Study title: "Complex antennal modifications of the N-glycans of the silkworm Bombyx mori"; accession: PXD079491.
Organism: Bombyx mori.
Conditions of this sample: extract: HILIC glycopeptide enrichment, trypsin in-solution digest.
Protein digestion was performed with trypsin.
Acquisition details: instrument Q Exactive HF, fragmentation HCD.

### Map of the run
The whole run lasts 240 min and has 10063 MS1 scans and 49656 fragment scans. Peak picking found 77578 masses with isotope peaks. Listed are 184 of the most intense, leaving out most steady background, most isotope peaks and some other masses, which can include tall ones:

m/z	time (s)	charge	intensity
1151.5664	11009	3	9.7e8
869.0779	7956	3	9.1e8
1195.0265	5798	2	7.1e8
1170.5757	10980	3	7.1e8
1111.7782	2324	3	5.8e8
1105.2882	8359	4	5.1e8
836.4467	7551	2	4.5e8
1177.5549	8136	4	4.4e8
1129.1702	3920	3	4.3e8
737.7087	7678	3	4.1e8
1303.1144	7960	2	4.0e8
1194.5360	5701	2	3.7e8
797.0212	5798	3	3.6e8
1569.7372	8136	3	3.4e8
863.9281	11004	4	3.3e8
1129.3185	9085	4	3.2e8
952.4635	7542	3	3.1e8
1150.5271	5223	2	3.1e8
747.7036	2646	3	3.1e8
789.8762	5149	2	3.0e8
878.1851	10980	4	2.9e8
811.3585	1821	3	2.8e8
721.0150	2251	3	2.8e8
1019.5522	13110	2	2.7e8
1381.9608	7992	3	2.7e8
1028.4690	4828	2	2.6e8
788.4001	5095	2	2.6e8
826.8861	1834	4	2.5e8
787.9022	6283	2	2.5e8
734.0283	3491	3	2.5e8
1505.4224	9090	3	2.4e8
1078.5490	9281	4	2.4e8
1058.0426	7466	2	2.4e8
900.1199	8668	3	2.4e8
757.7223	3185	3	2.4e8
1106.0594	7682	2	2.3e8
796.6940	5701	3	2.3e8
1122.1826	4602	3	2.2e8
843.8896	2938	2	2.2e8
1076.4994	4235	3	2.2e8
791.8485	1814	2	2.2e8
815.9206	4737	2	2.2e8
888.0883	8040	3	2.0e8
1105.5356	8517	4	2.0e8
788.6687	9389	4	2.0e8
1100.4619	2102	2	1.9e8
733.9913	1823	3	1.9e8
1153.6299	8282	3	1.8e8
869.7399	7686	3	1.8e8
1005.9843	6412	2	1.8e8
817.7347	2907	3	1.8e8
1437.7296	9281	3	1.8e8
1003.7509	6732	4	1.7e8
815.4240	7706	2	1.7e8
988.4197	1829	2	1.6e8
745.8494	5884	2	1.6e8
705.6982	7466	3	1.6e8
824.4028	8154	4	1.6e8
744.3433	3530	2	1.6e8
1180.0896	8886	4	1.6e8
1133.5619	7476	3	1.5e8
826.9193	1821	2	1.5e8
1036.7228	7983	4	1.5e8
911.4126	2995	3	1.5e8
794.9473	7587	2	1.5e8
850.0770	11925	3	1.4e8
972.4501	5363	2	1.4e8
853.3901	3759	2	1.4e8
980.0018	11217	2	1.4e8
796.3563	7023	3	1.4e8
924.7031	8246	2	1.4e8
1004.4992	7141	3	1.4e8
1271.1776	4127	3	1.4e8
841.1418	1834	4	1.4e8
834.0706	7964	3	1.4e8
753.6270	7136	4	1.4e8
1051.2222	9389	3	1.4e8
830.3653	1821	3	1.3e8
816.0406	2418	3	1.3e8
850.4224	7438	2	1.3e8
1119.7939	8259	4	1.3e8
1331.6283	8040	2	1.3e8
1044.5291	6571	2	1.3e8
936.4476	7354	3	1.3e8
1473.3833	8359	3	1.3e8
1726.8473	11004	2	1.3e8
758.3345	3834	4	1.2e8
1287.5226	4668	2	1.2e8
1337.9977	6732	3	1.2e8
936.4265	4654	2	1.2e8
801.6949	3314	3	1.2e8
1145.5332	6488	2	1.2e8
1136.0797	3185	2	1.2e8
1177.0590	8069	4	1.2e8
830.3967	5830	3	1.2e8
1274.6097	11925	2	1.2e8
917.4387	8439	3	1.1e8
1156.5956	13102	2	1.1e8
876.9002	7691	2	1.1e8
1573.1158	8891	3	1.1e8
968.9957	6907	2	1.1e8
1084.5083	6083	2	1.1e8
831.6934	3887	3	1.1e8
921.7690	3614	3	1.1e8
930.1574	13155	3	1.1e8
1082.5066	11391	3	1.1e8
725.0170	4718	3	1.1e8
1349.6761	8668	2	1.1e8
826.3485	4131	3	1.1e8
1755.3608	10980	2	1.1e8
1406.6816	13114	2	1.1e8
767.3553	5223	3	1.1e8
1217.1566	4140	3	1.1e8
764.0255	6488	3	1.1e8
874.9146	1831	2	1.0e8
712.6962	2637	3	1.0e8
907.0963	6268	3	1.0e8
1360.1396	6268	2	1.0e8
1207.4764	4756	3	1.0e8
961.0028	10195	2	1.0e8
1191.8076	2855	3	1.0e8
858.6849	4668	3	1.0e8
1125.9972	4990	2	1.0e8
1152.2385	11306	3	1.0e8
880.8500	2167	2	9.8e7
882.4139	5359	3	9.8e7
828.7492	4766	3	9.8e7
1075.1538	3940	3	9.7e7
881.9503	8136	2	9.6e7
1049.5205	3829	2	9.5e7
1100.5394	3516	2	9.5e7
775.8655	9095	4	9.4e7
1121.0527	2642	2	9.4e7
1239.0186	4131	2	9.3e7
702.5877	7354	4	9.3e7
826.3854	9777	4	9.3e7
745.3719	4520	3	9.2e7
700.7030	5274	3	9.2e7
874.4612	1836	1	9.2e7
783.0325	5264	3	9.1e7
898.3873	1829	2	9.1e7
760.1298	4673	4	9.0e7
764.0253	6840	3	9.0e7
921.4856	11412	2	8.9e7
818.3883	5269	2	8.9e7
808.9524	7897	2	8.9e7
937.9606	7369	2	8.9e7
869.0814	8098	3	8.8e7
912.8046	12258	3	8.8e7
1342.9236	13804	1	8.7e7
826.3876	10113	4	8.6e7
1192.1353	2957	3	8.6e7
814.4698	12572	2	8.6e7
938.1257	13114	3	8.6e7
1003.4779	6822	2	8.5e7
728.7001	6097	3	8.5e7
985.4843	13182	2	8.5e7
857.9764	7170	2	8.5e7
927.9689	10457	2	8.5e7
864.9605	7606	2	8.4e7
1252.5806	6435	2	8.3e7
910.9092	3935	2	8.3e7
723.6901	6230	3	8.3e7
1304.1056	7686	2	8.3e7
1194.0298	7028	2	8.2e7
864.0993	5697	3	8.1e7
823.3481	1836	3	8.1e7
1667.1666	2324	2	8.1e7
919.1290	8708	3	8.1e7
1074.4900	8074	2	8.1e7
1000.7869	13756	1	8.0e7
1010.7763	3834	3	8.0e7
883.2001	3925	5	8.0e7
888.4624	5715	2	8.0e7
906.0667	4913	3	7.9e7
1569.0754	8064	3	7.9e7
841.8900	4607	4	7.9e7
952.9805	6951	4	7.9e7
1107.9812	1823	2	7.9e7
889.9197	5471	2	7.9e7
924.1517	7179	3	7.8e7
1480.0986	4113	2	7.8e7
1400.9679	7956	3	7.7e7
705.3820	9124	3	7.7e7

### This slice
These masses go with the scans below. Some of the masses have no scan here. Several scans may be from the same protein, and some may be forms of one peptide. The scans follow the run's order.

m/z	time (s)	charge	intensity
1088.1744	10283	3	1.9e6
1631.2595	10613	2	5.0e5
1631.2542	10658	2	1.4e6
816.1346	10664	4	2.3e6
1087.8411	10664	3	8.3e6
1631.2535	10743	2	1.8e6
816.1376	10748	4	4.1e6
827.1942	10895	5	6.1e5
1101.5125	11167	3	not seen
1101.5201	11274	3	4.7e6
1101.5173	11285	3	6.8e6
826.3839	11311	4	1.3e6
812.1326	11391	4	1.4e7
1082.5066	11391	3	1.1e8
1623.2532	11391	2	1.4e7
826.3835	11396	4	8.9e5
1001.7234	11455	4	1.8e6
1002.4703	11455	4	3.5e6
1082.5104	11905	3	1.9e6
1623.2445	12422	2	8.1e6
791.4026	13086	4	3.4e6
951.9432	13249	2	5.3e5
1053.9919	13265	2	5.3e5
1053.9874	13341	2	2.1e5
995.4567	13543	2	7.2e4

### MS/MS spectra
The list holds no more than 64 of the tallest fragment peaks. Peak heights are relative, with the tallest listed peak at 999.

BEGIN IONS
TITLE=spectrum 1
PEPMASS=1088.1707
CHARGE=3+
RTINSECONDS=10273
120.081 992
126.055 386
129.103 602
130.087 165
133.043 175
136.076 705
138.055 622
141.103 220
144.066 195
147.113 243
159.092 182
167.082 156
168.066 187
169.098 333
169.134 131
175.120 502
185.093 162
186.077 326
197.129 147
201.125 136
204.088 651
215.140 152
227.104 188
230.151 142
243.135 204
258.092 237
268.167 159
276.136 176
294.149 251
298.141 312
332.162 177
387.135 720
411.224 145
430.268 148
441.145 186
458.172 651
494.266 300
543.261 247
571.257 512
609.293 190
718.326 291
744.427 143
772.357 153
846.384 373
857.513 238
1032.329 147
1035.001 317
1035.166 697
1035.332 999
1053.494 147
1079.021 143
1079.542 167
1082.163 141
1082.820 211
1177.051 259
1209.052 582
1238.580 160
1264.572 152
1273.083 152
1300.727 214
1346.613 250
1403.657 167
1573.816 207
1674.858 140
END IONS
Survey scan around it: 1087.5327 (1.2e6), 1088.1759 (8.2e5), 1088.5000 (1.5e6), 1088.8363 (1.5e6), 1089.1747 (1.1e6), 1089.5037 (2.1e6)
Best match: C[+57.0215]PEALFQPSFLGMESC[+57.0215]GIHETVYN[+0.9840]SIM[+15.9949]K
Assignment confidence: fairly high, 90%
Explained peaks: Imm-F = 120.081; b3 = 387.135; Imm-Y = 136.076; b4 = 458.172; y1-H2O = 129.103; y21²⁺ = 1209.052; b5 = 571.257; b7 = 846.384; internal PEA = 298.141; y4 = 494.266; b6 = 718.326; y21-CH4SO²⁺ = 1177.051; y2 = 294.149; y23²⁺ = 1346.613; a5 = 543.261; y1 = 147.113; b2 = 258.092; y5 = 609.293; internal PSF = 332.162; y2-H2O = 276.136; a1 = 133.043; y1-NH3 = 130.087; y10 = 1238.580; y6 = 772.357; y22²⁺ = 1273.083; y22-NH3²⁺ = 1264.572; y4-CH4SO = 430.268; internal PEAL = 411.224; y2-CH4SO = 230.151; prec-H2O³⁺ = 1082.163

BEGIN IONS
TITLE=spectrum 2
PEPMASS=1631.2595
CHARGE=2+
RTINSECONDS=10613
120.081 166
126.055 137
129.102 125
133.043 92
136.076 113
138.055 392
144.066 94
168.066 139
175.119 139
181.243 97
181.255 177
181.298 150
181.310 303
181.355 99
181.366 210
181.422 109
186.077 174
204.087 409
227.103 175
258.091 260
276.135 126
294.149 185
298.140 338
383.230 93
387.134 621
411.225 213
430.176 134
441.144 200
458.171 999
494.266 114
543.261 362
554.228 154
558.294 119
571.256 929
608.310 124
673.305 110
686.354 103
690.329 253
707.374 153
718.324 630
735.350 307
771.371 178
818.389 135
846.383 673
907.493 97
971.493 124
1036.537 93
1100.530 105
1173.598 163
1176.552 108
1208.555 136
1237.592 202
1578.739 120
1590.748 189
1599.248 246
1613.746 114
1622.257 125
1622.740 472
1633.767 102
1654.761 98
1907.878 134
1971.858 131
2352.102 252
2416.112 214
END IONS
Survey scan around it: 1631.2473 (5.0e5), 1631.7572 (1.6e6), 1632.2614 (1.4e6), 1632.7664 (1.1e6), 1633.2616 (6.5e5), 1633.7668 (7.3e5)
Compared with scan 1, the neutral mass is about 0.99 Da lighter. Shared peaks include scan 1's b2, b3, b4, b5, b6, b7, y2 and y4. Moved by the same mass, divided by the ion's charge: scan 1's y5 to 608.310, y6 to 771.371, y10 to 1237.592, y21²⁺ to 1208.555.
Best match: C[+57.0215]PEALFQPSFLGMESC[+57.0215]GIHETVYNSIM[+15.9949]K
Assignment confidence: high, 99%
Explained peaks: b4 = 458.171; b5 = 571.256; b7 = 846.383; b6 = 718.324; b3 = 387.134; prec-NH3²⁺ = 1622.740; a5 = 543.261; internal PEA = 298.140; b2 = 258.091; a6 = 690.329; y21-CH4SO = 2352.102; prec-CH4SO²⁺ = 1599.248; y21 = 2416.112; internal PEAL = 411.225; y10 = 1237.592; y2 = 294.149; y6 = 771.371; internal PE = 227.103; Imm-F = 120.081; y10-CH4SO = 1173.598; y6-CH4SO = 707.374; y21²⁺ = 1208.555; a7 = 818.389; a4 = 430.176; y17-CH4SO = 1907.878; y17 = 1971.858; internal FQ = 276.135; y1-H2O = 129.102; y5 = 608.310; y8 = 971.493; internal PEALF = 558.294; y4 = 494.266; Imm-Y = 136.076; y21-CH4SO²⁺ = 1176.552; y9 = 1100.530; internal PEALFQ = 686.354; y14 = 1654.761; y8-CH4SO = 907.493; y9-CH4SO = 1036.537; a1 = 133.043

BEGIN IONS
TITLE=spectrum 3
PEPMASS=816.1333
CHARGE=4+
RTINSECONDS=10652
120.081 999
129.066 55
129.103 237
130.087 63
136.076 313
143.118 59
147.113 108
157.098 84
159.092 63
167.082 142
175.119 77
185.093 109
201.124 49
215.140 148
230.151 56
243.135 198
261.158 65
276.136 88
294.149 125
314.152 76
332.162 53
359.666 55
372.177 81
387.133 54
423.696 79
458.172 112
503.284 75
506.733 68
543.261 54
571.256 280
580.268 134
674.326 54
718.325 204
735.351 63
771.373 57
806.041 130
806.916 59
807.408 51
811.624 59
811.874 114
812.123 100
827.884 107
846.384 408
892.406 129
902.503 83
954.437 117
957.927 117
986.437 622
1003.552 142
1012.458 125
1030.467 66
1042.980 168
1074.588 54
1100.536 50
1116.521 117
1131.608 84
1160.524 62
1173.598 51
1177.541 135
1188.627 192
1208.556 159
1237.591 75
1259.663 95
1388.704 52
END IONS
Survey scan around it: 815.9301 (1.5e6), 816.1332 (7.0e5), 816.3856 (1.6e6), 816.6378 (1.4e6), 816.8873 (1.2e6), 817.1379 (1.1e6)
Same neutral mass as scan 2, at another charge. Recurring here: scan 2's b5, b6, b7, y2, y6, y9, y10 and y21²⁺.
Best match: C[+57.0215]PEALFQPSFLGMESC[+57.0215]GIHETVYNSIM[+15.9949]K
Assignment confidence: fairly high, 95%
Explained peaks: Imm-F = 120.081; y17²⁺ = 986.437; b7 = 846.384; Imm-Y = 136.076; b5 = 571.256; y1-H2O = 129.103; b6 = 718.325; y18²⁺ = 1042.980; y21²⁺ = 1208.556; internal PS-H2O = 167.082; b10 = 1177.541; y21³⁺ = 806.041; y15²⁺ = 892.406; y2 = 294.149; b9-H2O = 1012.458; y19²⁺ = 1116.521; y17-CH4SO²⁺ = 954.437; y16²⁺ = 957.927; prec-NH3⁴⁺ = 811.874; b4 = 458.172; internal PS = 185.093; y1 = 147.113; y14²⁺ = 827.884; prec-NH3⁴⁺ iso1 = 812.123; internal FQ = 276.136; internal PS-CO = 157.098; internal PSF-H2O = 314.152; y10 = 1237.591; b9 = 1030.467; y1-NH3 = 130.087; prec-H2O⁴⁺ = 811.624; y6 = 771.373; y2-CH4SO = 230.151; b3 = 387.133; a5 = 543.261; internal PSF = 332.162; y10-CH4SO = 1173.598; y9 = 1100.536; internal TV = 201.124
Likely co-fragmented peptide: LEEAGGATSAQIELNK, charge 2, m/z 815.93; its peaks: b2 = 243.135; y2 = 261.158; b3 = 372.177; y4 = 503.284; y8 = 902.503; y10 = 1074.588; y11 = 1131.608; y12 = 1188.627; y13 = 1259.663; y14 = 1388.704

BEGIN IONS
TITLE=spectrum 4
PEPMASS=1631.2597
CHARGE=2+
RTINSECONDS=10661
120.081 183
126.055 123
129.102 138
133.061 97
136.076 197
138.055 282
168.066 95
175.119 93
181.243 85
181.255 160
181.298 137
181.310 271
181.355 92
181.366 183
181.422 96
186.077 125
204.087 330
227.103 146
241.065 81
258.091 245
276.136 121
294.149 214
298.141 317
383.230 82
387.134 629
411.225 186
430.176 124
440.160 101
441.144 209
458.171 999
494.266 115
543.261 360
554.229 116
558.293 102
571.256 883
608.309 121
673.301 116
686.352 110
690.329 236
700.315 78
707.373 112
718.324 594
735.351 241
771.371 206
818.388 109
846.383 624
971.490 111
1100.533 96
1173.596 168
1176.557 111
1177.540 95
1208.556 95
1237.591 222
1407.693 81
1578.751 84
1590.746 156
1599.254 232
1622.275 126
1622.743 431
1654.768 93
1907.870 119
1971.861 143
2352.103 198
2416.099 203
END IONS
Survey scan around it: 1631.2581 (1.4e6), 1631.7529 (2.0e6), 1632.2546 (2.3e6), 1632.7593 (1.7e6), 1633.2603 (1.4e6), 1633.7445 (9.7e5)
Same precursor as scan 2. The peaks in common include scan 2's y6, y8, y9, y10, y14, y17, y21 and y21²⁺.
Best match: C[+57.0215]PEALFQPSFLGMESC[+57.0215]GIHETVYNSIM[+15.9949]K
Assignment confidence: high, 99%
Explained peaks: b4 = 458.171; b5 = 571.256; b3 = 387.134; b7 = 846.383; b6 = 718.324; prec-NH3²⁺ = 1622.743; a5 = 543.261; internal PEA = 298.141; b2 = 258.091; a6 = 690.329; prec-CH4SO²⁺ = 1599.254; y10 = 1237.591; y2 = 294.149; y6 = 771.371; y21 = 2416.099; y21-CH4SO = 2352.103; Imm-Y = 136.076; internal PEAL = 411.225; Imm-F = 120.081; y10-CH4SO = 1173.596; internal PE = 227.103; y17 = 1971.861; y1-H2O = 129.102; a4 = 430.176; y2-H2O = 276.136; y5 = 608.309; y17-CH4SO = 1907.870; y4 = 494.266; y6-CH4SO = 707.373; y8 = 971.490; y21-CH4SO²⁺ = 1176.557; internal PEALFQ = 686.352; a7 = 818.388; internal PEALF = 558.293; b4-H2O = 440.160; y9 = 1100.533; y21²⁺ = 1208.556; b10 = 1177.540; y14 = 1654.768; y12 = 1407.693; b6-H2O = 700.315

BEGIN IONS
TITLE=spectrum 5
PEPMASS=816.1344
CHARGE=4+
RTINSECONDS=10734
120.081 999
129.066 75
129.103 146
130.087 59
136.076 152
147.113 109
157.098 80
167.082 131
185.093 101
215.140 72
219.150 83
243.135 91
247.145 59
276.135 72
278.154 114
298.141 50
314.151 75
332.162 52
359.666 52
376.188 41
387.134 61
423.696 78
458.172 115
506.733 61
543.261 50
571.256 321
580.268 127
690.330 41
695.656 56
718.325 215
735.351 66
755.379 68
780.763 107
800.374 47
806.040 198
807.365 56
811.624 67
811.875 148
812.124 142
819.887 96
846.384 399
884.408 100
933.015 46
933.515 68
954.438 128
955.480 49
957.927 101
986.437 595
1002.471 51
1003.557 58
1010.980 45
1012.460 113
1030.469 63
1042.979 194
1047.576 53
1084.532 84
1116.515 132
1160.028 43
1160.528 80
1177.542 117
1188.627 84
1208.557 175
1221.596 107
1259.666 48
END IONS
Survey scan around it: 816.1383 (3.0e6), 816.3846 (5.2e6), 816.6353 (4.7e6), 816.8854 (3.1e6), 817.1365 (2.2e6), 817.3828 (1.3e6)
Same neutral mass as scan 4, at another charge. A modification may sit on another residue here, which would move the fragments between the two sites. The peaks in common include that scan's b3, b4, b5, b6, b7, b10 and y21²⁺.
Best match: C[+57.0215]PEALFQPSFLGM[+15.9949]ESC[+57.0215]GIHETVYNSIMK
Assignment confidence: high, 98%
Explained peaks: Imm-F = 120.081; y17²⁺ = 986.437; b7 = 846.384; b5 = 571.256; b6 = 718.325; y21³⁺ = 806.040; y18²⁺ = 1042.979; y21²⁺ = 1208.557; Imm-Y = 136.076; prec-NH3⁴⁺ = 811.875; y1-H2O = 129.103; prec-NH3⁴⁺ iso1 = 812.124; y19²⁺ = 1116.515; internal PS-H2O = 167.082; y17-CH4SO²⁺ = 954.438; b10 = 1177.542; b4 = 458.172; y2 = 278.154; b9-H2O = 1012.460; y1 = 147.113; y10 = 1221.596; y16²⁺ = 957.927; internal PS = 185.093; y15²⁺ = 884.408; y14²⁺ = 819.887; y9 = 1084.532; internal PS-CO = 157.098; y20²⁺ iso1 = 1160.528; internal PSF-H2O = 314.151; internal FQ = 276.135; y6 = 755.379; prec-H2O⁴⁺ = 811.624; b9 = 1030.469; b3 = 387.134; y1-NH3 = 130.087; y18³⁺ = 695.656; internal PSF = 332.162; a9 = 1002.471; a5 = 543.261; internal PEA = 298.141; y18-CH4SO²⁺ = 1010.980; y20²⁺ = 1160.028; a6 = 690.330

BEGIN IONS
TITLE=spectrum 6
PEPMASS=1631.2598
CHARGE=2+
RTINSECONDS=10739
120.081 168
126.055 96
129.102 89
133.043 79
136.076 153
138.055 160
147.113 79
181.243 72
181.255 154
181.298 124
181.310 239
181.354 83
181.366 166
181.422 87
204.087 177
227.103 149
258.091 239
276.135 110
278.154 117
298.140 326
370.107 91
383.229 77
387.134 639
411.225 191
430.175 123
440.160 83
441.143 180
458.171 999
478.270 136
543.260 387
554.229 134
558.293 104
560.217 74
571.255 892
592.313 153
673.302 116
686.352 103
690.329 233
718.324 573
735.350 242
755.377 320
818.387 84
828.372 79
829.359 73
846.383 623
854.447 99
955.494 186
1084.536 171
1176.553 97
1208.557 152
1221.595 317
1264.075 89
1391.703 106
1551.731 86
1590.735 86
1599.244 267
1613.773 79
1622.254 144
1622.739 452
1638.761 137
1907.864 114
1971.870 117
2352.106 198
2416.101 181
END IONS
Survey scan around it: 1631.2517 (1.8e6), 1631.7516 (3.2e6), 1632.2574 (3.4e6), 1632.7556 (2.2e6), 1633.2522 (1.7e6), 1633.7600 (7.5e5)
The same precursor as scan 4. A modification may sit on another residue here, which would move the fragments between the two sites. The peaks in common include scan 4's b3, b4, b5, b6, b7, y17, y21 and y21²⁺.
Best match: C[+57.0215]PEALFQPSFLGM[+15.9949]ESC[+57.0215]GIHETVYNSIMK
Assignment confidence: high, 99%
Explained peaks: b4 = 458.171; b5 = 571.255; b3 = 387.134; b7 = 846.383; b6 = 718.324; prec-NH3²⁺ = 1622.739; a5 = 543.260; internal PEA = 298.140; y6 = 755.377; y10 = 1221.595; prec-CH4SO²⁺ = 1599.244; b2 = 258.091; a6 = 690.329; y21-CH4SO = 2352.106; internal PEAL = 411.225; y8 = 955.494; y21 = 2416.101; y9 = 1084.536; Imm-F = 120.081; y5 = 592.313; Imm-Y = 136.076; y21²⁺ = 1208.557; internal PE = 227.103; y14 = 1638.761; y4 = 478.270; a4 = 430.175; y2 = 278.154; y17 = 1971.870; y17-CH4SO = 1907.864; internal FQ = 276.135; y12 = 1391.703; internal PEALF = 558.293; internal PEALFQ = 686.352; y7 = 854.447; y21-CH4SO²⁺ = 1176.553; y22-NH3²⁺ = 1264.075; y1-H2O = 129.102; y13 = 1551.731; a7 = 818.387; b4-H2O = 440.160; a1 = 133.043; b7-H2O = 828.372; y1 = 147.113; b7-NH3 = 829.359

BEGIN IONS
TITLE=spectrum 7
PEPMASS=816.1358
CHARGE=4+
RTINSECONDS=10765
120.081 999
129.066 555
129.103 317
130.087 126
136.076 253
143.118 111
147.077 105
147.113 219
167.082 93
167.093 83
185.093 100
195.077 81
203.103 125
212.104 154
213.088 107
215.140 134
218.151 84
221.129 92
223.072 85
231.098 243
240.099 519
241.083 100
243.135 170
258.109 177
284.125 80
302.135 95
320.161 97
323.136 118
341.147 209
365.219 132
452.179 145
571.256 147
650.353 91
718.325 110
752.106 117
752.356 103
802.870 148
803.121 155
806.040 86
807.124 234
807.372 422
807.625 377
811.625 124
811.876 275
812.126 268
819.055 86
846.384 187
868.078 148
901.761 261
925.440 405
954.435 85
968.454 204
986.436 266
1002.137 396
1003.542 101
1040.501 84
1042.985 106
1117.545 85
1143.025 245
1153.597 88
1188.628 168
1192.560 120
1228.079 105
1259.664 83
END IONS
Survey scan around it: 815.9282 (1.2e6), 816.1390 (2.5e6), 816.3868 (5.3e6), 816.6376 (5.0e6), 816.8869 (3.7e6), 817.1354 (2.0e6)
Same precursor as scan 5. The peaks in common include that scan's b5, b6, b7, y1, y17²⁺, y18²⁺ and y21³⁺.
Best match: C[+57.0215]PEALFQPSFLGM[+15.9949]ESC[+57.0215]GIHETVYNSIMK
Assignment confidence: low, 55%
Not ruled out: C[+57.0215]PEALFQPSFLGMESC[+57.0215]GIHETVYNSIM[+15.9949]K, very low, 30%
Explained peaks, assuming the first: Imm-F = 120.081; y26³⁺ = 1002.137; y1-H2O = 129.103; prec-NH3⁴⁺ = 811.876; prec-NH3⁴⁺ iso1 = 812.126; y17²⁺ = 986.436; Imm-Y = 136.076; y1 = 147.113; b7 = 846.384; b5 = 571.256; y1-NH3 = 130.087; prec-H2O⁴⁺ = 811.625; b6 = 718.325; y18²⁺ = 1042.985; y21³⁺ = 806.040; y17-CH4SO²⁺ = 954.435

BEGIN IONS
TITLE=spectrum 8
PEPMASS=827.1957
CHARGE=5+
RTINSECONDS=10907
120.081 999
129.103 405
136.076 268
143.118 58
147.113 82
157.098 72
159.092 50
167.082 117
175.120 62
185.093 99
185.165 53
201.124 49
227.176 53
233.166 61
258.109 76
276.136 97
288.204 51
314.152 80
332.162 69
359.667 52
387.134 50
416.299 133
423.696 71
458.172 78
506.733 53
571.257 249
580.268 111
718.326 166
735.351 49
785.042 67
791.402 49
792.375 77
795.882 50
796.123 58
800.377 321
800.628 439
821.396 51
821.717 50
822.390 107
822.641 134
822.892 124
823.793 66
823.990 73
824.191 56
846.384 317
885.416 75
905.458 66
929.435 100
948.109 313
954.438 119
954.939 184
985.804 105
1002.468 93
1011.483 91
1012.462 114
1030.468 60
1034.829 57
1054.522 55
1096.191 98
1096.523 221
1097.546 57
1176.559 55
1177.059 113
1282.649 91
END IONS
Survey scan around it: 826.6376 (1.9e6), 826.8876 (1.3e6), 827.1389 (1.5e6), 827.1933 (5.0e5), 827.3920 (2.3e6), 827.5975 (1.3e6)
Compared with scan 5, this peptide measures about 870.43 Da heavier. The peaks in common include scan 5's b3, b4, b5, b6, b7, b9 and y1. Shifted by that mass, divided by the ion's charge: scan 5's y18³⁺ to 985.804 (y25³⁺ here), y21³⁺ to 1096.191 (y28³⁺ here).
Best match: C[+57.0215]PEALFQPSFLGMESC[+57.0215]GIHETVYNSIMKC[+57.0215]DVDIRK
Assignment confidence: fairly high, 90%
Explained peaks: Imm-F = 120.081; y1-H2O = 129.103; b7 = 846.384; y24³⁺ = 948.109; Imm-Y = 136.076; b5 = 571.257; y28³⁺ iso1 = 1096.523; b6 = 718.326; y3 = 416.299; internal PS-H2O = 167.082; b9-H2O = 1012.462; y25³⁺ = 985.804; internal PS = 185.093; y28³⁺ = 1096.191; internal FQ = 276.136; y1 = 147.113; internal PSF-H2O = 314.152; b4 = 458.172; y22³⁺ = 885.416; prec-NH3⁵⁺ iso1 = 823.990; internal PS-CO = 157.098; internal PSF = 332.162; y7 = 905.458; prec-NH3⁵⁺ = 823.793; b9 = 1030.468; y26³⁺ = 1034.829; prec-NH3⁵⁺ iso2 = 824.191; y17²⁺ = 1054.522; b3 = 387.134; internal TV = 201.124

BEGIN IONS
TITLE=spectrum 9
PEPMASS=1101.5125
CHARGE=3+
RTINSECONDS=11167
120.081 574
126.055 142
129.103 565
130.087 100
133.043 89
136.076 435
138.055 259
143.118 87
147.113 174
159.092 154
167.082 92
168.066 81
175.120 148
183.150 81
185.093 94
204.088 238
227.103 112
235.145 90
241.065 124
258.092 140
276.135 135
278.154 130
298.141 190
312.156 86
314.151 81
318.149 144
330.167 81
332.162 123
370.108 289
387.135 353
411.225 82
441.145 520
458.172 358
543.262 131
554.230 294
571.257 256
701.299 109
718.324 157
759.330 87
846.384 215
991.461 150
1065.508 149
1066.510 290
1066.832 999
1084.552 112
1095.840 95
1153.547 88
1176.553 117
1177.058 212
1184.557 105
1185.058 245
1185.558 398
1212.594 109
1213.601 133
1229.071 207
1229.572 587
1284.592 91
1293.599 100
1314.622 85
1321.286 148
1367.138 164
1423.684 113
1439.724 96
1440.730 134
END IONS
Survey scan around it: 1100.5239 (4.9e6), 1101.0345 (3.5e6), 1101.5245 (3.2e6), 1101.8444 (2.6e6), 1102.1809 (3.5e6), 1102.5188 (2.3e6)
Best match: C[+57.0215]PEALFQPSFLGMESC[+57.0215]GIH[+57.0215]ETVYNSIMK
Assignment confidence: very low, 25%
Not ruled out: C[+57.0215]PEALFQPSFLGM[+57.0215]ESC[+57.0215]GIHETVYNSIMK, very low, 5%
Explained peaks, assuming the first: y21²⁺ iso1 = 1229.572; Imm-F = 120.081; y1-H2O = 129.103; Imm-Y = 136.076; b4 = 458.172; b3 = 387.135; b5 = 571.257; b7 = 846.384; y21²⁺ = 1229.071; internal PEA = 298.141; y1 = 147.113; b6 = 718.324; b2 = 258.092; a5 = 543.262; y2 = 278.154; internal PSF = 332.162; y1-NH3 = 130.087; prec-NH3³⁺ = 1095.840; y22-NH3²⁺ = 1284.592; a1 = 133.043; internal ETV-H2O = 312.156; internal PEAL = 411.225; internal ETV = 330.167; internal PSF-H2O = 314.151

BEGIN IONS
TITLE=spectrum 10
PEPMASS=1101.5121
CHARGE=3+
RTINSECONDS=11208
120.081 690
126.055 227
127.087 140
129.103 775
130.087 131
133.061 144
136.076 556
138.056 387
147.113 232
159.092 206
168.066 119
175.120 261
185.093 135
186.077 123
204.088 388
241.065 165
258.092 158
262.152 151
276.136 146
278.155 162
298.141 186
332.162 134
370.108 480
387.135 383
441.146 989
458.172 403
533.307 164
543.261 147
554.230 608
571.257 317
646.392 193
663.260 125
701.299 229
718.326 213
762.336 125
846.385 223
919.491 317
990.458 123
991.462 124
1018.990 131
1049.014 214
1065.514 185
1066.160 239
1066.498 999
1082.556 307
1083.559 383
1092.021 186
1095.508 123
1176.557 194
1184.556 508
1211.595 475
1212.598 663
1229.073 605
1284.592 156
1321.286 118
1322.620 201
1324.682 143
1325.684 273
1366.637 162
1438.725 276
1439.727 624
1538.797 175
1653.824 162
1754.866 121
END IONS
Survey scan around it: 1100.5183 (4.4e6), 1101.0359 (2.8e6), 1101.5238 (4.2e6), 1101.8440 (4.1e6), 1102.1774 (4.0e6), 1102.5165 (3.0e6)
Best match: C[+57.0215]PEALFQPSFLGMESC[+57.0215]GIH[+57.0215]ETVYNSIMK
Assignment confidence: very low, 25%
Explained peaks: y1-H2O = 129.103; Imm-F = 120.081; y21²⁺ = 1229.073; Imm-Y = 136.076; b4 = 458.172; b3 = 387.135; b5 = 571.257; y1 = 147.113; b7 = 846.385; b6 = 718.326; internal PEA = 298.141; y23²⁺ = 1366.637; y2 = 278.155; b2 = 258.092; y22-NH3²⁺ = 1284.592; a5 = 543.261; internal PSF = 332.162; y1-NH3 = 130.087; prec-H2O³⁺ = 1095.508

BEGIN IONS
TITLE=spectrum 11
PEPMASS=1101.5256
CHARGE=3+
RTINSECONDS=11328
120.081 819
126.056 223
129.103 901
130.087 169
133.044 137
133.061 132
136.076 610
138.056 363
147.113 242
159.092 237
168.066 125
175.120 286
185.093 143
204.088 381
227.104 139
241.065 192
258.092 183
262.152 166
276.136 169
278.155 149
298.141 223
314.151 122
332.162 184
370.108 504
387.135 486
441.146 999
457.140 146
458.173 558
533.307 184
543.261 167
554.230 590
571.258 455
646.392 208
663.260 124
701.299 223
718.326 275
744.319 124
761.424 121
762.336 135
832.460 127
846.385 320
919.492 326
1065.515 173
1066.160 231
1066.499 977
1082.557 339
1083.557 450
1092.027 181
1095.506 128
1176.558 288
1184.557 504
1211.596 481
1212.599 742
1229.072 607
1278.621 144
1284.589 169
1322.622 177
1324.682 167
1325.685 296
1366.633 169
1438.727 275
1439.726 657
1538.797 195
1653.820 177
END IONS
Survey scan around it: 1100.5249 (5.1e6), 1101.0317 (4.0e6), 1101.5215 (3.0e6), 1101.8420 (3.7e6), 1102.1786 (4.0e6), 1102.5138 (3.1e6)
Best match: C[+57.0215]PEALFQPSFLGMESC[+57.0215]GIH[+57.0215]ETVYNSIMK
Assignment confidence: very low, 35%
Not ruled out: C[+57.0215]PEALFQPSFLGMESC[+57.0215]GIHE[+57.0215]TVYNSIMK, very low, 5%
Explained peaks, assuming the first: y1-H2O = 129.103; Imm-F = 120.081; Imm-Y = 136.076; y21²⁺ = 1229.072; b4 = 458.173; b3 = 387.135; b5 = 571.258; b7 = 846.385; b6 = 718.326; y1 = 147.113; internal PEA = 298.141; internal PSF = 332.162; b2 = 258.092; y23²⁺ = 1366.633; y1-NH3 = 130.087; y22-NH3²⁺ = 1284.589; a5 = 543.261; y2 = 278.155; y10 = 1278.621; a1 = 133.044; prec-H2O³⁺ = 1095.506; internal PSF-H2O = 314.151

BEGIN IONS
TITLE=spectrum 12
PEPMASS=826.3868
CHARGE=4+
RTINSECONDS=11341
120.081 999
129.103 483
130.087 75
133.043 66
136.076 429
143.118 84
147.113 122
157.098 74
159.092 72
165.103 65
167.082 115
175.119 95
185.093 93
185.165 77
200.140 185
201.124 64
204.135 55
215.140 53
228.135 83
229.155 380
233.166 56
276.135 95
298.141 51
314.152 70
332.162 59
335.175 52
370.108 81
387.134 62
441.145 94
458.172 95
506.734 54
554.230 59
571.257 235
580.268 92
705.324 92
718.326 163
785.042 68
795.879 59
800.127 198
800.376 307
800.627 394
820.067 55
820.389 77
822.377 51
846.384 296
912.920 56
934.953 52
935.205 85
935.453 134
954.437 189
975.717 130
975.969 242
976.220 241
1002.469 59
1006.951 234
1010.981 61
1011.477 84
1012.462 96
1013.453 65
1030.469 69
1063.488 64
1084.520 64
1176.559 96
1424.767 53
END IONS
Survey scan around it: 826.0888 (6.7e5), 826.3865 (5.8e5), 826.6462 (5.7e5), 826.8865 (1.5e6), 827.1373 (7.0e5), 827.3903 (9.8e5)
Best match: C[+57.0215]PEALFQPSFLGMESC[+57.0215]GIH[+57.0215]ETVYNSIMK
Assignment confidence: very low, 25%
Not ruled out: C[+57.0215]PEALFQPSFLGMESC[+57.0215]GIHETVYNSIM[+57.0215]K, very low, 5%
Explained peaks, assuming the first: Imm-F = 120.081; y1-H2O = 129.103; Imm-Y = 136.076; b7 = 846.384; b5 = 571.257; y17²⁺ = 1006.951; b6 = 718.326; y1 = 147.113; b9-H2O = 1012.462; b4 = 458.172; y1-NH3 = 130.087; internal PSF-H2O = 314.152; b9 = 1030.469; a1 = 133.043; y18²⁺ = 1063.488; b3 = 387.134; internal PSF = 332.162; y13-H2O²⁺ = 795.879; a9 = 1002.469; y15²⁺ = 912.920; internal PEA = 298.141

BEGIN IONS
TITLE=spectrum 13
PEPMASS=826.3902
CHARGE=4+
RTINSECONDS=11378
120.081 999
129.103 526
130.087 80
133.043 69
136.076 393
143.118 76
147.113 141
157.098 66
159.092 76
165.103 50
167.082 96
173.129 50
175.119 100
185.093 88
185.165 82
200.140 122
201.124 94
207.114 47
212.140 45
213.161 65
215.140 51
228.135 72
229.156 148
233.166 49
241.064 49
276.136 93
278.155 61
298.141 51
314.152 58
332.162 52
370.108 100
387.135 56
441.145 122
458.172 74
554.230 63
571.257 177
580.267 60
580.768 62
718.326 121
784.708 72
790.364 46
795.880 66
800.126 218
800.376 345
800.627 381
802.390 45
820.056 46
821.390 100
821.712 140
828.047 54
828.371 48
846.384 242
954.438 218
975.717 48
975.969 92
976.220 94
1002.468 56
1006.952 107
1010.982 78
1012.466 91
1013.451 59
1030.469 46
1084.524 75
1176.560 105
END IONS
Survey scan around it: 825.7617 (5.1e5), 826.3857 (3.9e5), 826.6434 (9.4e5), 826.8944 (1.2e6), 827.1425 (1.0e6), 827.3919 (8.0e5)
Best match: C[+57.0215]PEALFQPSFLGMESC[+57.0215]GIH[+57.0215]ETVYNSIMK
Assignment confidence: very low, 30%
Explained peaks: Imm-F = 120.081; y1-H2O = 129.103; Imm-Y = 136.076; b7 = 846.384; b5 = 571.257; y1 = 147.113; b6 = 718.326; y17²⁺ = 1006.952; b9-H2O = 1012.466; y1-NH3 = 130.087; b4 = 458.172; a1 = 133.043; y13-H2O²⁺ = 795.880; y2 = 278.155; b9-NH3 = 1013.451; internal PSF-H2O = 314.152; a9 = 1002.468; b3 = 387.135; internal PSF = 332.162; internal PEA = 298.141; b7-H2O = 828.371; b9 = 1030.469

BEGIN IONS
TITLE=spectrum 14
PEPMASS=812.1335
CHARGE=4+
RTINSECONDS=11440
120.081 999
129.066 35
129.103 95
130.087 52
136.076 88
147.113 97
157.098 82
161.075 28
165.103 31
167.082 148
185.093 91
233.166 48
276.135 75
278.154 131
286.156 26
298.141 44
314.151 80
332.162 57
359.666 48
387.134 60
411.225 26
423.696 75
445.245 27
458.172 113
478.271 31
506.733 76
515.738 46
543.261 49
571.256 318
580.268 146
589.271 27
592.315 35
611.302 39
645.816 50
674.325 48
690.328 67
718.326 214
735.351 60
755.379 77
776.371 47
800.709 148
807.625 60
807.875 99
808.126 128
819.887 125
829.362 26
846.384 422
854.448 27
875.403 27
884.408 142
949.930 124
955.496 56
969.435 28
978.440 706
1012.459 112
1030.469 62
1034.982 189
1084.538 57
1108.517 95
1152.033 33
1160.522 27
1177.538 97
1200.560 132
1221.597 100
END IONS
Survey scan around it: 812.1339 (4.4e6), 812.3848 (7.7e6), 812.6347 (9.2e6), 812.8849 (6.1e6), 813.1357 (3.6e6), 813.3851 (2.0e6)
Against scan 3, this peptide measures about 16.00 Da lighter. Recurring here: scan 3's b3, b4, b5, b6, b7, b9, b10 and y1. Shifted by that mass, divided by the ion's charge: scan 3's y2 to 278.154, y6 to 755.379, y9 to 1084.538, y10 to 1221.597, y14²⁺ to 819.887.
Best match: C[+57.0215]PEALFQPSFLGMESC[+57.0215]GIHETVYNSIMK
Assignment confidence: fairly high, 90%
Not ruled out: PC[+57.0215]EALFQPSFLGMESC[+57.0215]GIHETVYNSIMK, very low, 5%
Explained peaks, assuming the first: Imm-F = 120.081; y17²⁺ = 978.440; b7 = 846.384; b5 = 571.256; b6 = 718.326; y18²⁺ = 1034.982; internal PS-H2O = 167.082; y21³⁺ = 800.709; y15²⁺ = 884.408; y21²⁺ = 1200.560; y2 = 278.154; prec-NH3⁴⁺ iso1 = 808.126; y14²⁺ = 819.887; y16²⁺ = 949.930; b4 = 458.172; b9-H2O = 1012.459; y10 = 1221.597; prec-NH3⁴⁺ = 807.875; b10 = 1177.538; y1 = 147.113; y19²⁺ = 1108.517; y1-H2O = 129.103; internal PS = 185.093; Imm-Y = 136.076; internal PS-CO = 157.098; internal PSF-H2O = 314.151; y6 = 755.379; internal FQ = 276.135; y18³⁺ = 690.328; b9 = 1030.469; prec-H2O⁴⁺ = 807.625; b3 = 387.134; y9 = 1084.538; internal PSF = 332.162; y8 = 955.496; y1-NH3 = 130.087; a5 = 543.261; y13²⁺ = 776.371; internal PEA = 298.141; y10²⁺ = 611.302; y5 = 592.315; y20²⁺ = 1152.033; y4 = 478.271; y17-H2O²⁺ = 969.435; y15-H2O²⁺ = 875.403; b10-NH3 = 1160.522; y7 = 854.448; internal PSFL = 445.245; internal PEAL = 411.225; b7-NH3 = 829.362

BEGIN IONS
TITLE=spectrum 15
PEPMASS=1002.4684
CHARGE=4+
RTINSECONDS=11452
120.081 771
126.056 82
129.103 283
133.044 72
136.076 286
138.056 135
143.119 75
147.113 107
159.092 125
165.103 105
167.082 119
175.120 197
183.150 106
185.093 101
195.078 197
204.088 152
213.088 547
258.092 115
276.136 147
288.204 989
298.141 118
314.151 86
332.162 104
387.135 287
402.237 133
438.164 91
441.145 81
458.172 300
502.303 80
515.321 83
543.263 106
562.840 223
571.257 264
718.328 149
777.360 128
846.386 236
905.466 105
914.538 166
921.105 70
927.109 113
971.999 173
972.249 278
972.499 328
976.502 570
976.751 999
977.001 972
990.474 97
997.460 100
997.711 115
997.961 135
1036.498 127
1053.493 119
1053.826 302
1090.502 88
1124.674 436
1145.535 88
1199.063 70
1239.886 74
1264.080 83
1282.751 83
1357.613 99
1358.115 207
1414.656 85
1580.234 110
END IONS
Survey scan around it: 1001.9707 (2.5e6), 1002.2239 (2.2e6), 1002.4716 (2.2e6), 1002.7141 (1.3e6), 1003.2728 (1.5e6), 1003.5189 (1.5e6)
Best match: C[+57.0215]PEALFQPSFLGMESC[+57.0215]GIHETVYNSIMKC[+57.0215]DVDIR isolated at M+3
Assignment confidence: fairly high, 85%
Explained peaks: y2 = 288.204; Imm-F = 120.081; y27³⁺ iso1 = 1053.826; b4 = 458.172; b3 = 387.135; Imm-Y = 136.076; b5 = 571.257; b7 = 846.386; y23²⁺ iso1 = 1358.115; y1 = 175.120; b6 = 718.328; prec-NH3⁴⁺ iso2 = 997.961; y6 = 777.360; y8 = 1036.498; y27³⁺ = 1053.493; internal PEA = 298.141; b2 = 258.092; prec-NH3⁴⁺ iso1 = 997.711; a5 = 543.263; internal PSF = 332.162; prec-NH3⁴⁺ = 997.460; y23²⁺ = 1357.613; y16²⁺ = 990.474; internal PSF-H2O = 314.151; y4 = 502.303; a1 = 133.044; y20²⁺ = 1199.063

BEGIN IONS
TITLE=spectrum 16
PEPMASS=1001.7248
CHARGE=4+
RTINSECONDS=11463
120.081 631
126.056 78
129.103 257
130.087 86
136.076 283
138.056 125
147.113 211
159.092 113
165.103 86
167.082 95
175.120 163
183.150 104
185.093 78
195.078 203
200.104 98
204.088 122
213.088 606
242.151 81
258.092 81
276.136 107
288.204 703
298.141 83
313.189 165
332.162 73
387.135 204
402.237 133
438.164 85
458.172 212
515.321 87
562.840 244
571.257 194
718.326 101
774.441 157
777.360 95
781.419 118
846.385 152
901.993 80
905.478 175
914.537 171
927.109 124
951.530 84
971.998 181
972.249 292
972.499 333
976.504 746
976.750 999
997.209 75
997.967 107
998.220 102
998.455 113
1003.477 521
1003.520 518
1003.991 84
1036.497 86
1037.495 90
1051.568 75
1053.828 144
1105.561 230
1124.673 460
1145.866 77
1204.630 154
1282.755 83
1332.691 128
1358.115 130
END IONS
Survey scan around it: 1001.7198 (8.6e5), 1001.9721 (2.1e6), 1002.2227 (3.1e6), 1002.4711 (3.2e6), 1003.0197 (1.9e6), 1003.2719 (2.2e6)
Against scan 8, the neutral mass is about 128.07 Da lighter. Shared peaks include scan 8's b3, b4, b5, b6 and b7.
Best match: C[+57.0215]PEALFQPSFLGMESC[+57.0215]GIHETVYNSIMKC[+57.0215]DVDIR
Assignment confidence: fairly high, 90%
Explained peaks: y2 = 288.204; Imm-F = 120.081; Imm-Y = 136.076; b4 = 458.172; b3 = 387.135; b5 = 571.257; y1 = 175.120; b7 = 846.385; b6 = 718.326; y6 = 777.360; y8 iso1 = 1037.495; y8 = 1036.497; internal PEA = 298.141; b2 = 258.092; prec-H2O⁴⁺ = 997.209; internal PSF = 332.162

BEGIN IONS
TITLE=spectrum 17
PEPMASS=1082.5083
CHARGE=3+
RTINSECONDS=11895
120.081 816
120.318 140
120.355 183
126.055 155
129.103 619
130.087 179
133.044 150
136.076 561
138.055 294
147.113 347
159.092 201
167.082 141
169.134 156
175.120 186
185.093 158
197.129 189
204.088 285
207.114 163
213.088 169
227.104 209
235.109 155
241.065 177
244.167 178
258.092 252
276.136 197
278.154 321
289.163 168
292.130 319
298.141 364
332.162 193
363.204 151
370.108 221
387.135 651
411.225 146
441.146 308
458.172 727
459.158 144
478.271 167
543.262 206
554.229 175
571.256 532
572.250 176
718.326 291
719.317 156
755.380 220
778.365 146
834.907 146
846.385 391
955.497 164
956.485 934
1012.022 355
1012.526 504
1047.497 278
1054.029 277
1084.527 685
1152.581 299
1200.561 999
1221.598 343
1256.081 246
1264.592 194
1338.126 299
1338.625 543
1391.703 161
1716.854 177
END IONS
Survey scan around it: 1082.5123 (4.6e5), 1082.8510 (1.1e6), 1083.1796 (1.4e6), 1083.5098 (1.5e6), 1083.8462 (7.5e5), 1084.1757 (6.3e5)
The same neutral mass as scan 14, at another charge, but 8 min later. The peaks in common include that scan's b7, y1, y2, y4, y6, y8, y10 and y21²⁺.
Best match: C[+57.0215]PEALFQPSFLGMESC[+57.0215]GIHETVYNSIMK
Assignment confidence: high, 99%
Explained peaks: y21²⁺ = 1200.561; Imm-F = 120.081; b4 = 458.172; b3 = 387.135; y1-H2O = 129.103; Imm-Y = 136.076; y23²⁺ iso1 = 1338.625; b5 = 571.256; b7 = 846.385; internal PEA = 298.141; y1 = 147.113; y10 = 1221.598; y2 = 278.154; y23²⁺ = 1338.126; b6 = 718.326; b2 = 258.092; y22-NH3²⁺ = 1256.081; y6 = 755.380; internal PE = 227.104; a5 = 543.262; internal FQ = 276.136; y22²⁺ = 1264.592; internal PSF = 332.162; y1-NH3 = 130.087; y4 = 478.271; y8 = 955.497; internal SF-CO = 207.114; y12 = 1391.703; internal PS = 185.093; internal SF = 235.109; a1 = 133.044; internal PEAL = 411.225; internal PS-H2O = 167.082

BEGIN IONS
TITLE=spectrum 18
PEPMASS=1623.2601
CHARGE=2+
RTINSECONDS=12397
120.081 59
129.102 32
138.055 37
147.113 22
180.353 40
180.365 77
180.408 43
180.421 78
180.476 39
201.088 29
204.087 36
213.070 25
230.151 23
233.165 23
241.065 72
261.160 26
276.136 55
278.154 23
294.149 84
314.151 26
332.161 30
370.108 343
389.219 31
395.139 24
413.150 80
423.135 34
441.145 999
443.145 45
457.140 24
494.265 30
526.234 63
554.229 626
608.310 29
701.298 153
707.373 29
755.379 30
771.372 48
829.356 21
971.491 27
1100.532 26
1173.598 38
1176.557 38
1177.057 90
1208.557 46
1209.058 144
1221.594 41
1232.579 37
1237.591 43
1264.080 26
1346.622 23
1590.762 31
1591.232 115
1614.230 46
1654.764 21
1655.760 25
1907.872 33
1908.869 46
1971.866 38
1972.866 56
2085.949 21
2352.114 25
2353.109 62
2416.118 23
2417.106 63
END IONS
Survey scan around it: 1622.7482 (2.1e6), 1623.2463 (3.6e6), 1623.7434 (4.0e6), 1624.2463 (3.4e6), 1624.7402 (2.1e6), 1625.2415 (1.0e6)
The same neutral mass as scan 14, in a different charge state, but 16 min later. The peaks in common include scan 14's y1, y2, y6 and y10.
Best match: C[+57.0215]PEALFQPSFLGMESC[+57.0215]GIHETVYNSIMK
Assignment confidence: low, 60%
Explained peaks: Imm-F = 120.081; prec-H2O²⁺ = 1614.230; y10 = 1221.594; y1-H2O = 129.102; y6 = 755.379; y2 = 278.154; y1 = 147.113; b7-NH3 = 829.356

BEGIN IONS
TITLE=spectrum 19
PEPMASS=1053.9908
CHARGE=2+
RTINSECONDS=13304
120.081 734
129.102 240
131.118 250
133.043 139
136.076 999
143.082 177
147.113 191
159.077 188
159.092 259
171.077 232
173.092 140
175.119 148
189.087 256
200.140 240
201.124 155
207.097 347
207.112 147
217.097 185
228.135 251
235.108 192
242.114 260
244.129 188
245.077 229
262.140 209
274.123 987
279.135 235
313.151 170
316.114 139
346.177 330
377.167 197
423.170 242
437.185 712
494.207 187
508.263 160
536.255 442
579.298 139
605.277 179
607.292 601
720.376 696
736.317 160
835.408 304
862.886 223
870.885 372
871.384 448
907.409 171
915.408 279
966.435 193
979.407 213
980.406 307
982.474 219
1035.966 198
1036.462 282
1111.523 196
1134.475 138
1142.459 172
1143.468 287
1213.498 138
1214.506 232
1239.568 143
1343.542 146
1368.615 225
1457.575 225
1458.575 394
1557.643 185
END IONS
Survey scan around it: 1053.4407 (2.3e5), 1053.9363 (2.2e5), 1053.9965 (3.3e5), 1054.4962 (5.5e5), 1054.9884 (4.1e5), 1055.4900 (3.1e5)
Best match: LC[+57.0215]YVALDFEQEM[+15.9949]ATAAAST
Assignment confidence: high, 99%
Explained peaks: Imm-Y = 136.076; b2 = 274.123; Imm-F = 120.081; b3 = 437.185; b6 = 720.376; b5 = 607.292; b4 = 536.255; y2 = 207.097; b7 = 835.408; y2-H2O = 189.087; internal C[+57.0215]YV = 423.170; b11 = 1368.615; b8 = 982.474; y10-NH3 = 979.407; b9 = 1111.523; internal AS = 159.077; internal ATA = 244.129; internal C[+57.0215]YVA = 494.207; internal AA = 143.082; a4 = 508.263; b10 = 1239.568; internal AT = 173.092; Imm-C(cam) = 133.043; a5 = 579.298

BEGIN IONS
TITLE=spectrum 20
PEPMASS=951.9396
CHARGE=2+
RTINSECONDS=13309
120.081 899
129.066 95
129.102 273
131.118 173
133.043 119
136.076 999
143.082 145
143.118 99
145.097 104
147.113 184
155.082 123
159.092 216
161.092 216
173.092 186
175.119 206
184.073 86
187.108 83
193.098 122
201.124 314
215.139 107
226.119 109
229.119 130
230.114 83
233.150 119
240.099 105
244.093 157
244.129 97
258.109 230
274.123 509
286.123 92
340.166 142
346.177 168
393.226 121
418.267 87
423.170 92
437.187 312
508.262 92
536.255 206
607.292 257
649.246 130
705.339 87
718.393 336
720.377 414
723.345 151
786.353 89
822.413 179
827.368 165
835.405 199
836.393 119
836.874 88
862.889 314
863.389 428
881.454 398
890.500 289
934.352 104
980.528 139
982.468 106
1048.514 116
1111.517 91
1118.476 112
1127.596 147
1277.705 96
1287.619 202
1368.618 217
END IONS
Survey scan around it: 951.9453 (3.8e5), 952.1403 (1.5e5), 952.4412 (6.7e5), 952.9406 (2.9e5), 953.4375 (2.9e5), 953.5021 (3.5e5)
Relative to scan 19, this peptide measures about 204.10 Da lighter. The peaks in common include that scan's b3, b4, b5, b6, b7, b8, b9 and b11.
Best match: LC[+57.0215]YVALDFEQEMATAAA
Assignment confidence: high, 99%
Explained peaks: Imm-Y = 136.076; Imm-F = 120.081; b2 = 274.123; b6 = 720.377; b3 = 437.187; b5 = 607.292; b11 = 1368.618; y2 = 161.092; b4 = 536.255; b7 = 835.405; y2-H2O = 143.082; Imm-C(cam) = 133.043; internal ATA-H2O = 226.119; b8 = 982.468; internal ATA = 244.129; a4 = 508.262; internal C[+57.0215]YV = 423.170; b9 = 1111.517

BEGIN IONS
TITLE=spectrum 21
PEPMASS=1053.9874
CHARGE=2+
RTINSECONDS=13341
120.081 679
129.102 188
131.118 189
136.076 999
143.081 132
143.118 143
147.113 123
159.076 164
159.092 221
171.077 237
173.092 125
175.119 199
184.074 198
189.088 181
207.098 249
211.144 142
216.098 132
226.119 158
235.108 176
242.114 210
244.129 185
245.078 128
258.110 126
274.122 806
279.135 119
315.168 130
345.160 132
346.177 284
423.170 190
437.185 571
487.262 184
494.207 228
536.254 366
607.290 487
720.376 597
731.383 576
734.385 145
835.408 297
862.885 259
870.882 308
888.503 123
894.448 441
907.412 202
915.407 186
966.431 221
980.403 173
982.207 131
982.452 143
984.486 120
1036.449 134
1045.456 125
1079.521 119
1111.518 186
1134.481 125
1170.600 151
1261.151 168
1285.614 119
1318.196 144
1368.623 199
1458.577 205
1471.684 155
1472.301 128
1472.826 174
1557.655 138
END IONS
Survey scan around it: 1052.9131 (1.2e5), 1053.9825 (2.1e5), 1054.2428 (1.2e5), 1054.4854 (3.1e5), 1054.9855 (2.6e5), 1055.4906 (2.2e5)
The same precursor as scan 19. The peaks in common include that scan's b3, b4, b5, b6, b7, b9, b11 and y2.
Best match: LC[+57.0215]YVALDFEQEM[+15.9949]ATAAAST
Assignment confidence: high, 99%
Explained peaks: Imm-Y = 136.076; b2 = 274.122; Imm-F = 120.081; b6 = 720.376; b3 = 437.185; b5 = 607.290; b4 = 536.254; b7 = 835.408; y2 = 207.098; internal C[+57.0215]YVA = 494.207; b11 = 1368.623; internal C[+57.0215]YV = 423.170; b9 = 1111.518; internal ATA = 244.129; y2-H2O = 189.088; internal ATA-H2O = 226.119; internal ATAA = 315.168; prec-NH3²⁺ = 1045.456

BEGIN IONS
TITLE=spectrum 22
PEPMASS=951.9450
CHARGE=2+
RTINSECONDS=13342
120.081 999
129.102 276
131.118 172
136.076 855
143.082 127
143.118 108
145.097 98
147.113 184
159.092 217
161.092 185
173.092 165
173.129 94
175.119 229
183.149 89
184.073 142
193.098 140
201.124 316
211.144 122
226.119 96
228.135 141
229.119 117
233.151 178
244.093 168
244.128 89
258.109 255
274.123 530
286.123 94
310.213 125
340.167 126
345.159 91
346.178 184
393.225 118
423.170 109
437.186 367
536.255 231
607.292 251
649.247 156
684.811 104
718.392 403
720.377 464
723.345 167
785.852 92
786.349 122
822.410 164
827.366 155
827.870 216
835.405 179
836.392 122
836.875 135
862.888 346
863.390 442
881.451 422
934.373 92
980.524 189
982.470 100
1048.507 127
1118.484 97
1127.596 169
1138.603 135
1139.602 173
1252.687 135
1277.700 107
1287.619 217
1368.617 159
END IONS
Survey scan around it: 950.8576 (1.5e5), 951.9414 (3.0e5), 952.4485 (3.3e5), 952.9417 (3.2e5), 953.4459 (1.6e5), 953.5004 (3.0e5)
Same precursor as scan 20. Recurring here: that scan's b3, b4, b5, b6, b7, b8, b11 and y2.
Best match: LC[+57.0215]YVALDFEQEMATAAA
Assignment confidence: high, 99%
Explained peaks: Imm-F = 120.081; Imm-Y = 136.076; b2 = 274.123; b6 = 720.377; b3 = 437.186; b5 = 607.292; b4 = 536.255; y2 = 161.092; b7 = 835.405; b11 = 1368.617; y2-H2O = 143.082; internal C[+57.0215]YV = 423.170; b8 = 982.470; internal ATA-H2O = 226.119; internal ATA = 244.128

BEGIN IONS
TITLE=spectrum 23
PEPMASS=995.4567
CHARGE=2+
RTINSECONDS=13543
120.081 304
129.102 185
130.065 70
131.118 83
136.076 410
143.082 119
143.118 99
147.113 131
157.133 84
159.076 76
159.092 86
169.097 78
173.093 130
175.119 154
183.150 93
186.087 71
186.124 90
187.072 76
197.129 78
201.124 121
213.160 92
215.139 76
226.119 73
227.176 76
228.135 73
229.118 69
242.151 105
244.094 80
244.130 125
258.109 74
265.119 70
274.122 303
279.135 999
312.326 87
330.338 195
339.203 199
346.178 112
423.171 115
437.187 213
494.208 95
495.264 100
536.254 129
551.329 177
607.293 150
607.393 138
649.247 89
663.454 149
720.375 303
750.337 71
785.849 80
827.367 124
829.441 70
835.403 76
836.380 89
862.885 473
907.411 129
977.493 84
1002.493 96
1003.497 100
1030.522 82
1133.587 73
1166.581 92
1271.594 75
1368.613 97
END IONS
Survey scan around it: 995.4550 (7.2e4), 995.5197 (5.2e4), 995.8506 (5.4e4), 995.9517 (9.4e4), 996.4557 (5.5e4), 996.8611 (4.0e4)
Against scan 22, the neutral mass is about 87.02 Da heavier. The peaks in common include scan 22's b2, b3, b4, b5, b6, b7 and b11.
Best match: LC[+57.0215]YVALDFEQEMATAAAS
Assignment confidence: fairly high, 90%
Explained peaks: Imm-Y = 136.076; Imm-F = 120.081; b2 = 274.122; b6 = 720.375; b3 = 437.187; b5 = 607.293; b4 = 536.254; internal ATA = 244.130; internal C[+57.0215]YV = 423.171; b11 = 1368.613; internal C[+57.0215]YVA = 494.208; y2-H2O = 159.076; b7 = 835.403; internal ATA-H2O = 226.119

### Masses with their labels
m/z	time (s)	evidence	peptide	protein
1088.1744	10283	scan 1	C[+57.0215]PEALFQPSFLGMESC[+57.0215]GIHETVYN[+0.9840]SIM[+15.9949]K	Actin, muscle-type A1 (P07836)
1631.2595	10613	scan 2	C[+57.0215]PEALFQPSFLGMESC[+57.0215]GIHETVYNSIM[+15.9949]K	Actin, muscle-type A1 (P07836)
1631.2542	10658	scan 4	C[+57.0215]PEALFQPSFLGMESC[+57.0215]GIHETVYNSIM[+15.9949]K	Actin, muscle-type A1 (P07836)
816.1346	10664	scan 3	C[+57.0215]PEALFQPSFLGMESC[+57.0215]GIHETVYNSIM[+15.9949]K	Actin, muscle-type A1 (P07836)
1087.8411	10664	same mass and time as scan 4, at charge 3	C[+57.0215]PEALFQPSFLGMESC[+57.0215]GIHETVYNSIM[+15.9949]K	Actin, muscle-type A1 (P07836)
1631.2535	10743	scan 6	C[+57.0215]PEALFQPSFLGM[+15.9949]ESC[+57.0215]GIHETVYNSIMK	Actin, muscle-type A1 (P07836)
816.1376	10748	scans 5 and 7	C[+57.0215]PEALFQPSFLGM[+15.9949]ESC[+57.0215]GIHETVYNSIMK	Actin, muscle-type A1 (P07836)
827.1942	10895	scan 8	C[+57.0215]PEALFQPSFLGMESC[+57.0215]GIHETVYNSIMKC[+57.0215]DVDIRK	Actin, muscle-type A1 (P07836)
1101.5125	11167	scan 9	C[+57.0215]PEALFQPSFLGMESC[+57.0215]GIH[+57.0215]ETVYNSIMK (only a guess)	Actin, muscle-type A1 (P07836), if the peptide is right
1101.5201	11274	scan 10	C[+57.0215]PEALFQPSFLGMESC[+57.0215]GIH[+57.0215]ETVYNSIMK (only a guess)	Actin, muscle-type A1 (P07836), if the peptide is right
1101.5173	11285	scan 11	C[+57.0215]PEALFQPSFLGMESC[+57.0215]GIH[+57.0215]ETVYNSIMK (only a guess)	Actin, muscle-type A1 (P07836), if the peptide is right
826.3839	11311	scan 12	C[+57.0215]PEALFQPSFLGMESC[+57.0215]GIH[+57.0215]ETVYNSIMK (only a guess)	Actin, muscle-type A1 (P07836), if the peptide is right
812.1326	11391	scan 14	C[+57.0215]PEALFQPSFLGMESC[+57.0215]GIHETVYNSIMK	Actin, muscle-type A1 (P07836)
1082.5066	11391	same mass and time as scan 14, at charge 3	C[+57.0215]PEALFQPSFLGMESC[+57.0215]GIHETVYNSIMK	Actin, muscle-type A1 (P07836)
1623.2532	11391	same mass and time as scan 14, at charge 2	C[+57.0215]PEALFQPSFLGMESC[+57.0215]GIHETVYNSIMK	Actin, muscle-type A1 (P07836)
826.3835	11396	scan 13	C[+57.0215]PEALFQPSFLGMESC[+57.0215]GIH[+57.0215]ETVYNSIMK (only a guess)	Actin, muscle-type A1 (P07836), if the peptide is right
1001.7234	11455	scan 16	C[+57.0215]PEALFQPSFLGMESC[+57.0215]GIHETVYNSIMKC[+57.0215]DVDIR	Actin, muscle-type A1 (P07836)
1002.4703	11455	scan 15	C[+57.0215]PEALFQPSFLGMESC[+57.0215]GIHETVYNSIMKC[+57.0215]DVDIR isolated at M+3	Actin, muscle-type A1 (P07836)
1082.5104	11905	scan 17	C[+57.0215]PEALFQPSFLGMESC[+57.0215]GIHETVYNSIMK	Actin, muscle-type A1 (P07836)
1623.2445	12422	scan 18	C[+57.0215]PEALFQPSFLGMESC[+57.0215]GIHETVYNSIMK (uncertain)	Actin, muscle-type A1 (P07836), if the peptide is right
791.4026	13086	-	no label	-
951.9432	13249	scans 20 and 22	LC[+57.0215]YVALDFEQEMATAAA	Actin, muscle-type A1 (P07836)
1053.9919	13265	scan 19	LC[+57.0215]YVALDFEQEM[+15.9949]ATAAAST	Actin, muscle-type A1 (P07836)
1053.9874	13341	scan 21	LC[+57.0215]YVALDFEQEM[+15.9949]ATAAAST	Actin, muscle-type A1 (P07836)
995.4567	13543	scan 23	LC[+57.0215]YVALDFEQEMATAAAS	Actin, muscle-type A1 (P07836)

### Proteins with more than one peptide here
- Scans 1, 2, 3, 4, 5, 6, 7, 8, 14, 15, 16, 17, 19, 20, 21, 22 and 23: 6 peptides of Actin, muscle-type A1 (P07836). These scans cover residues 217-235 and 258-292 of its 376 residues. Scans 9, 10, 11, 12, 13 and 18 may belong here too.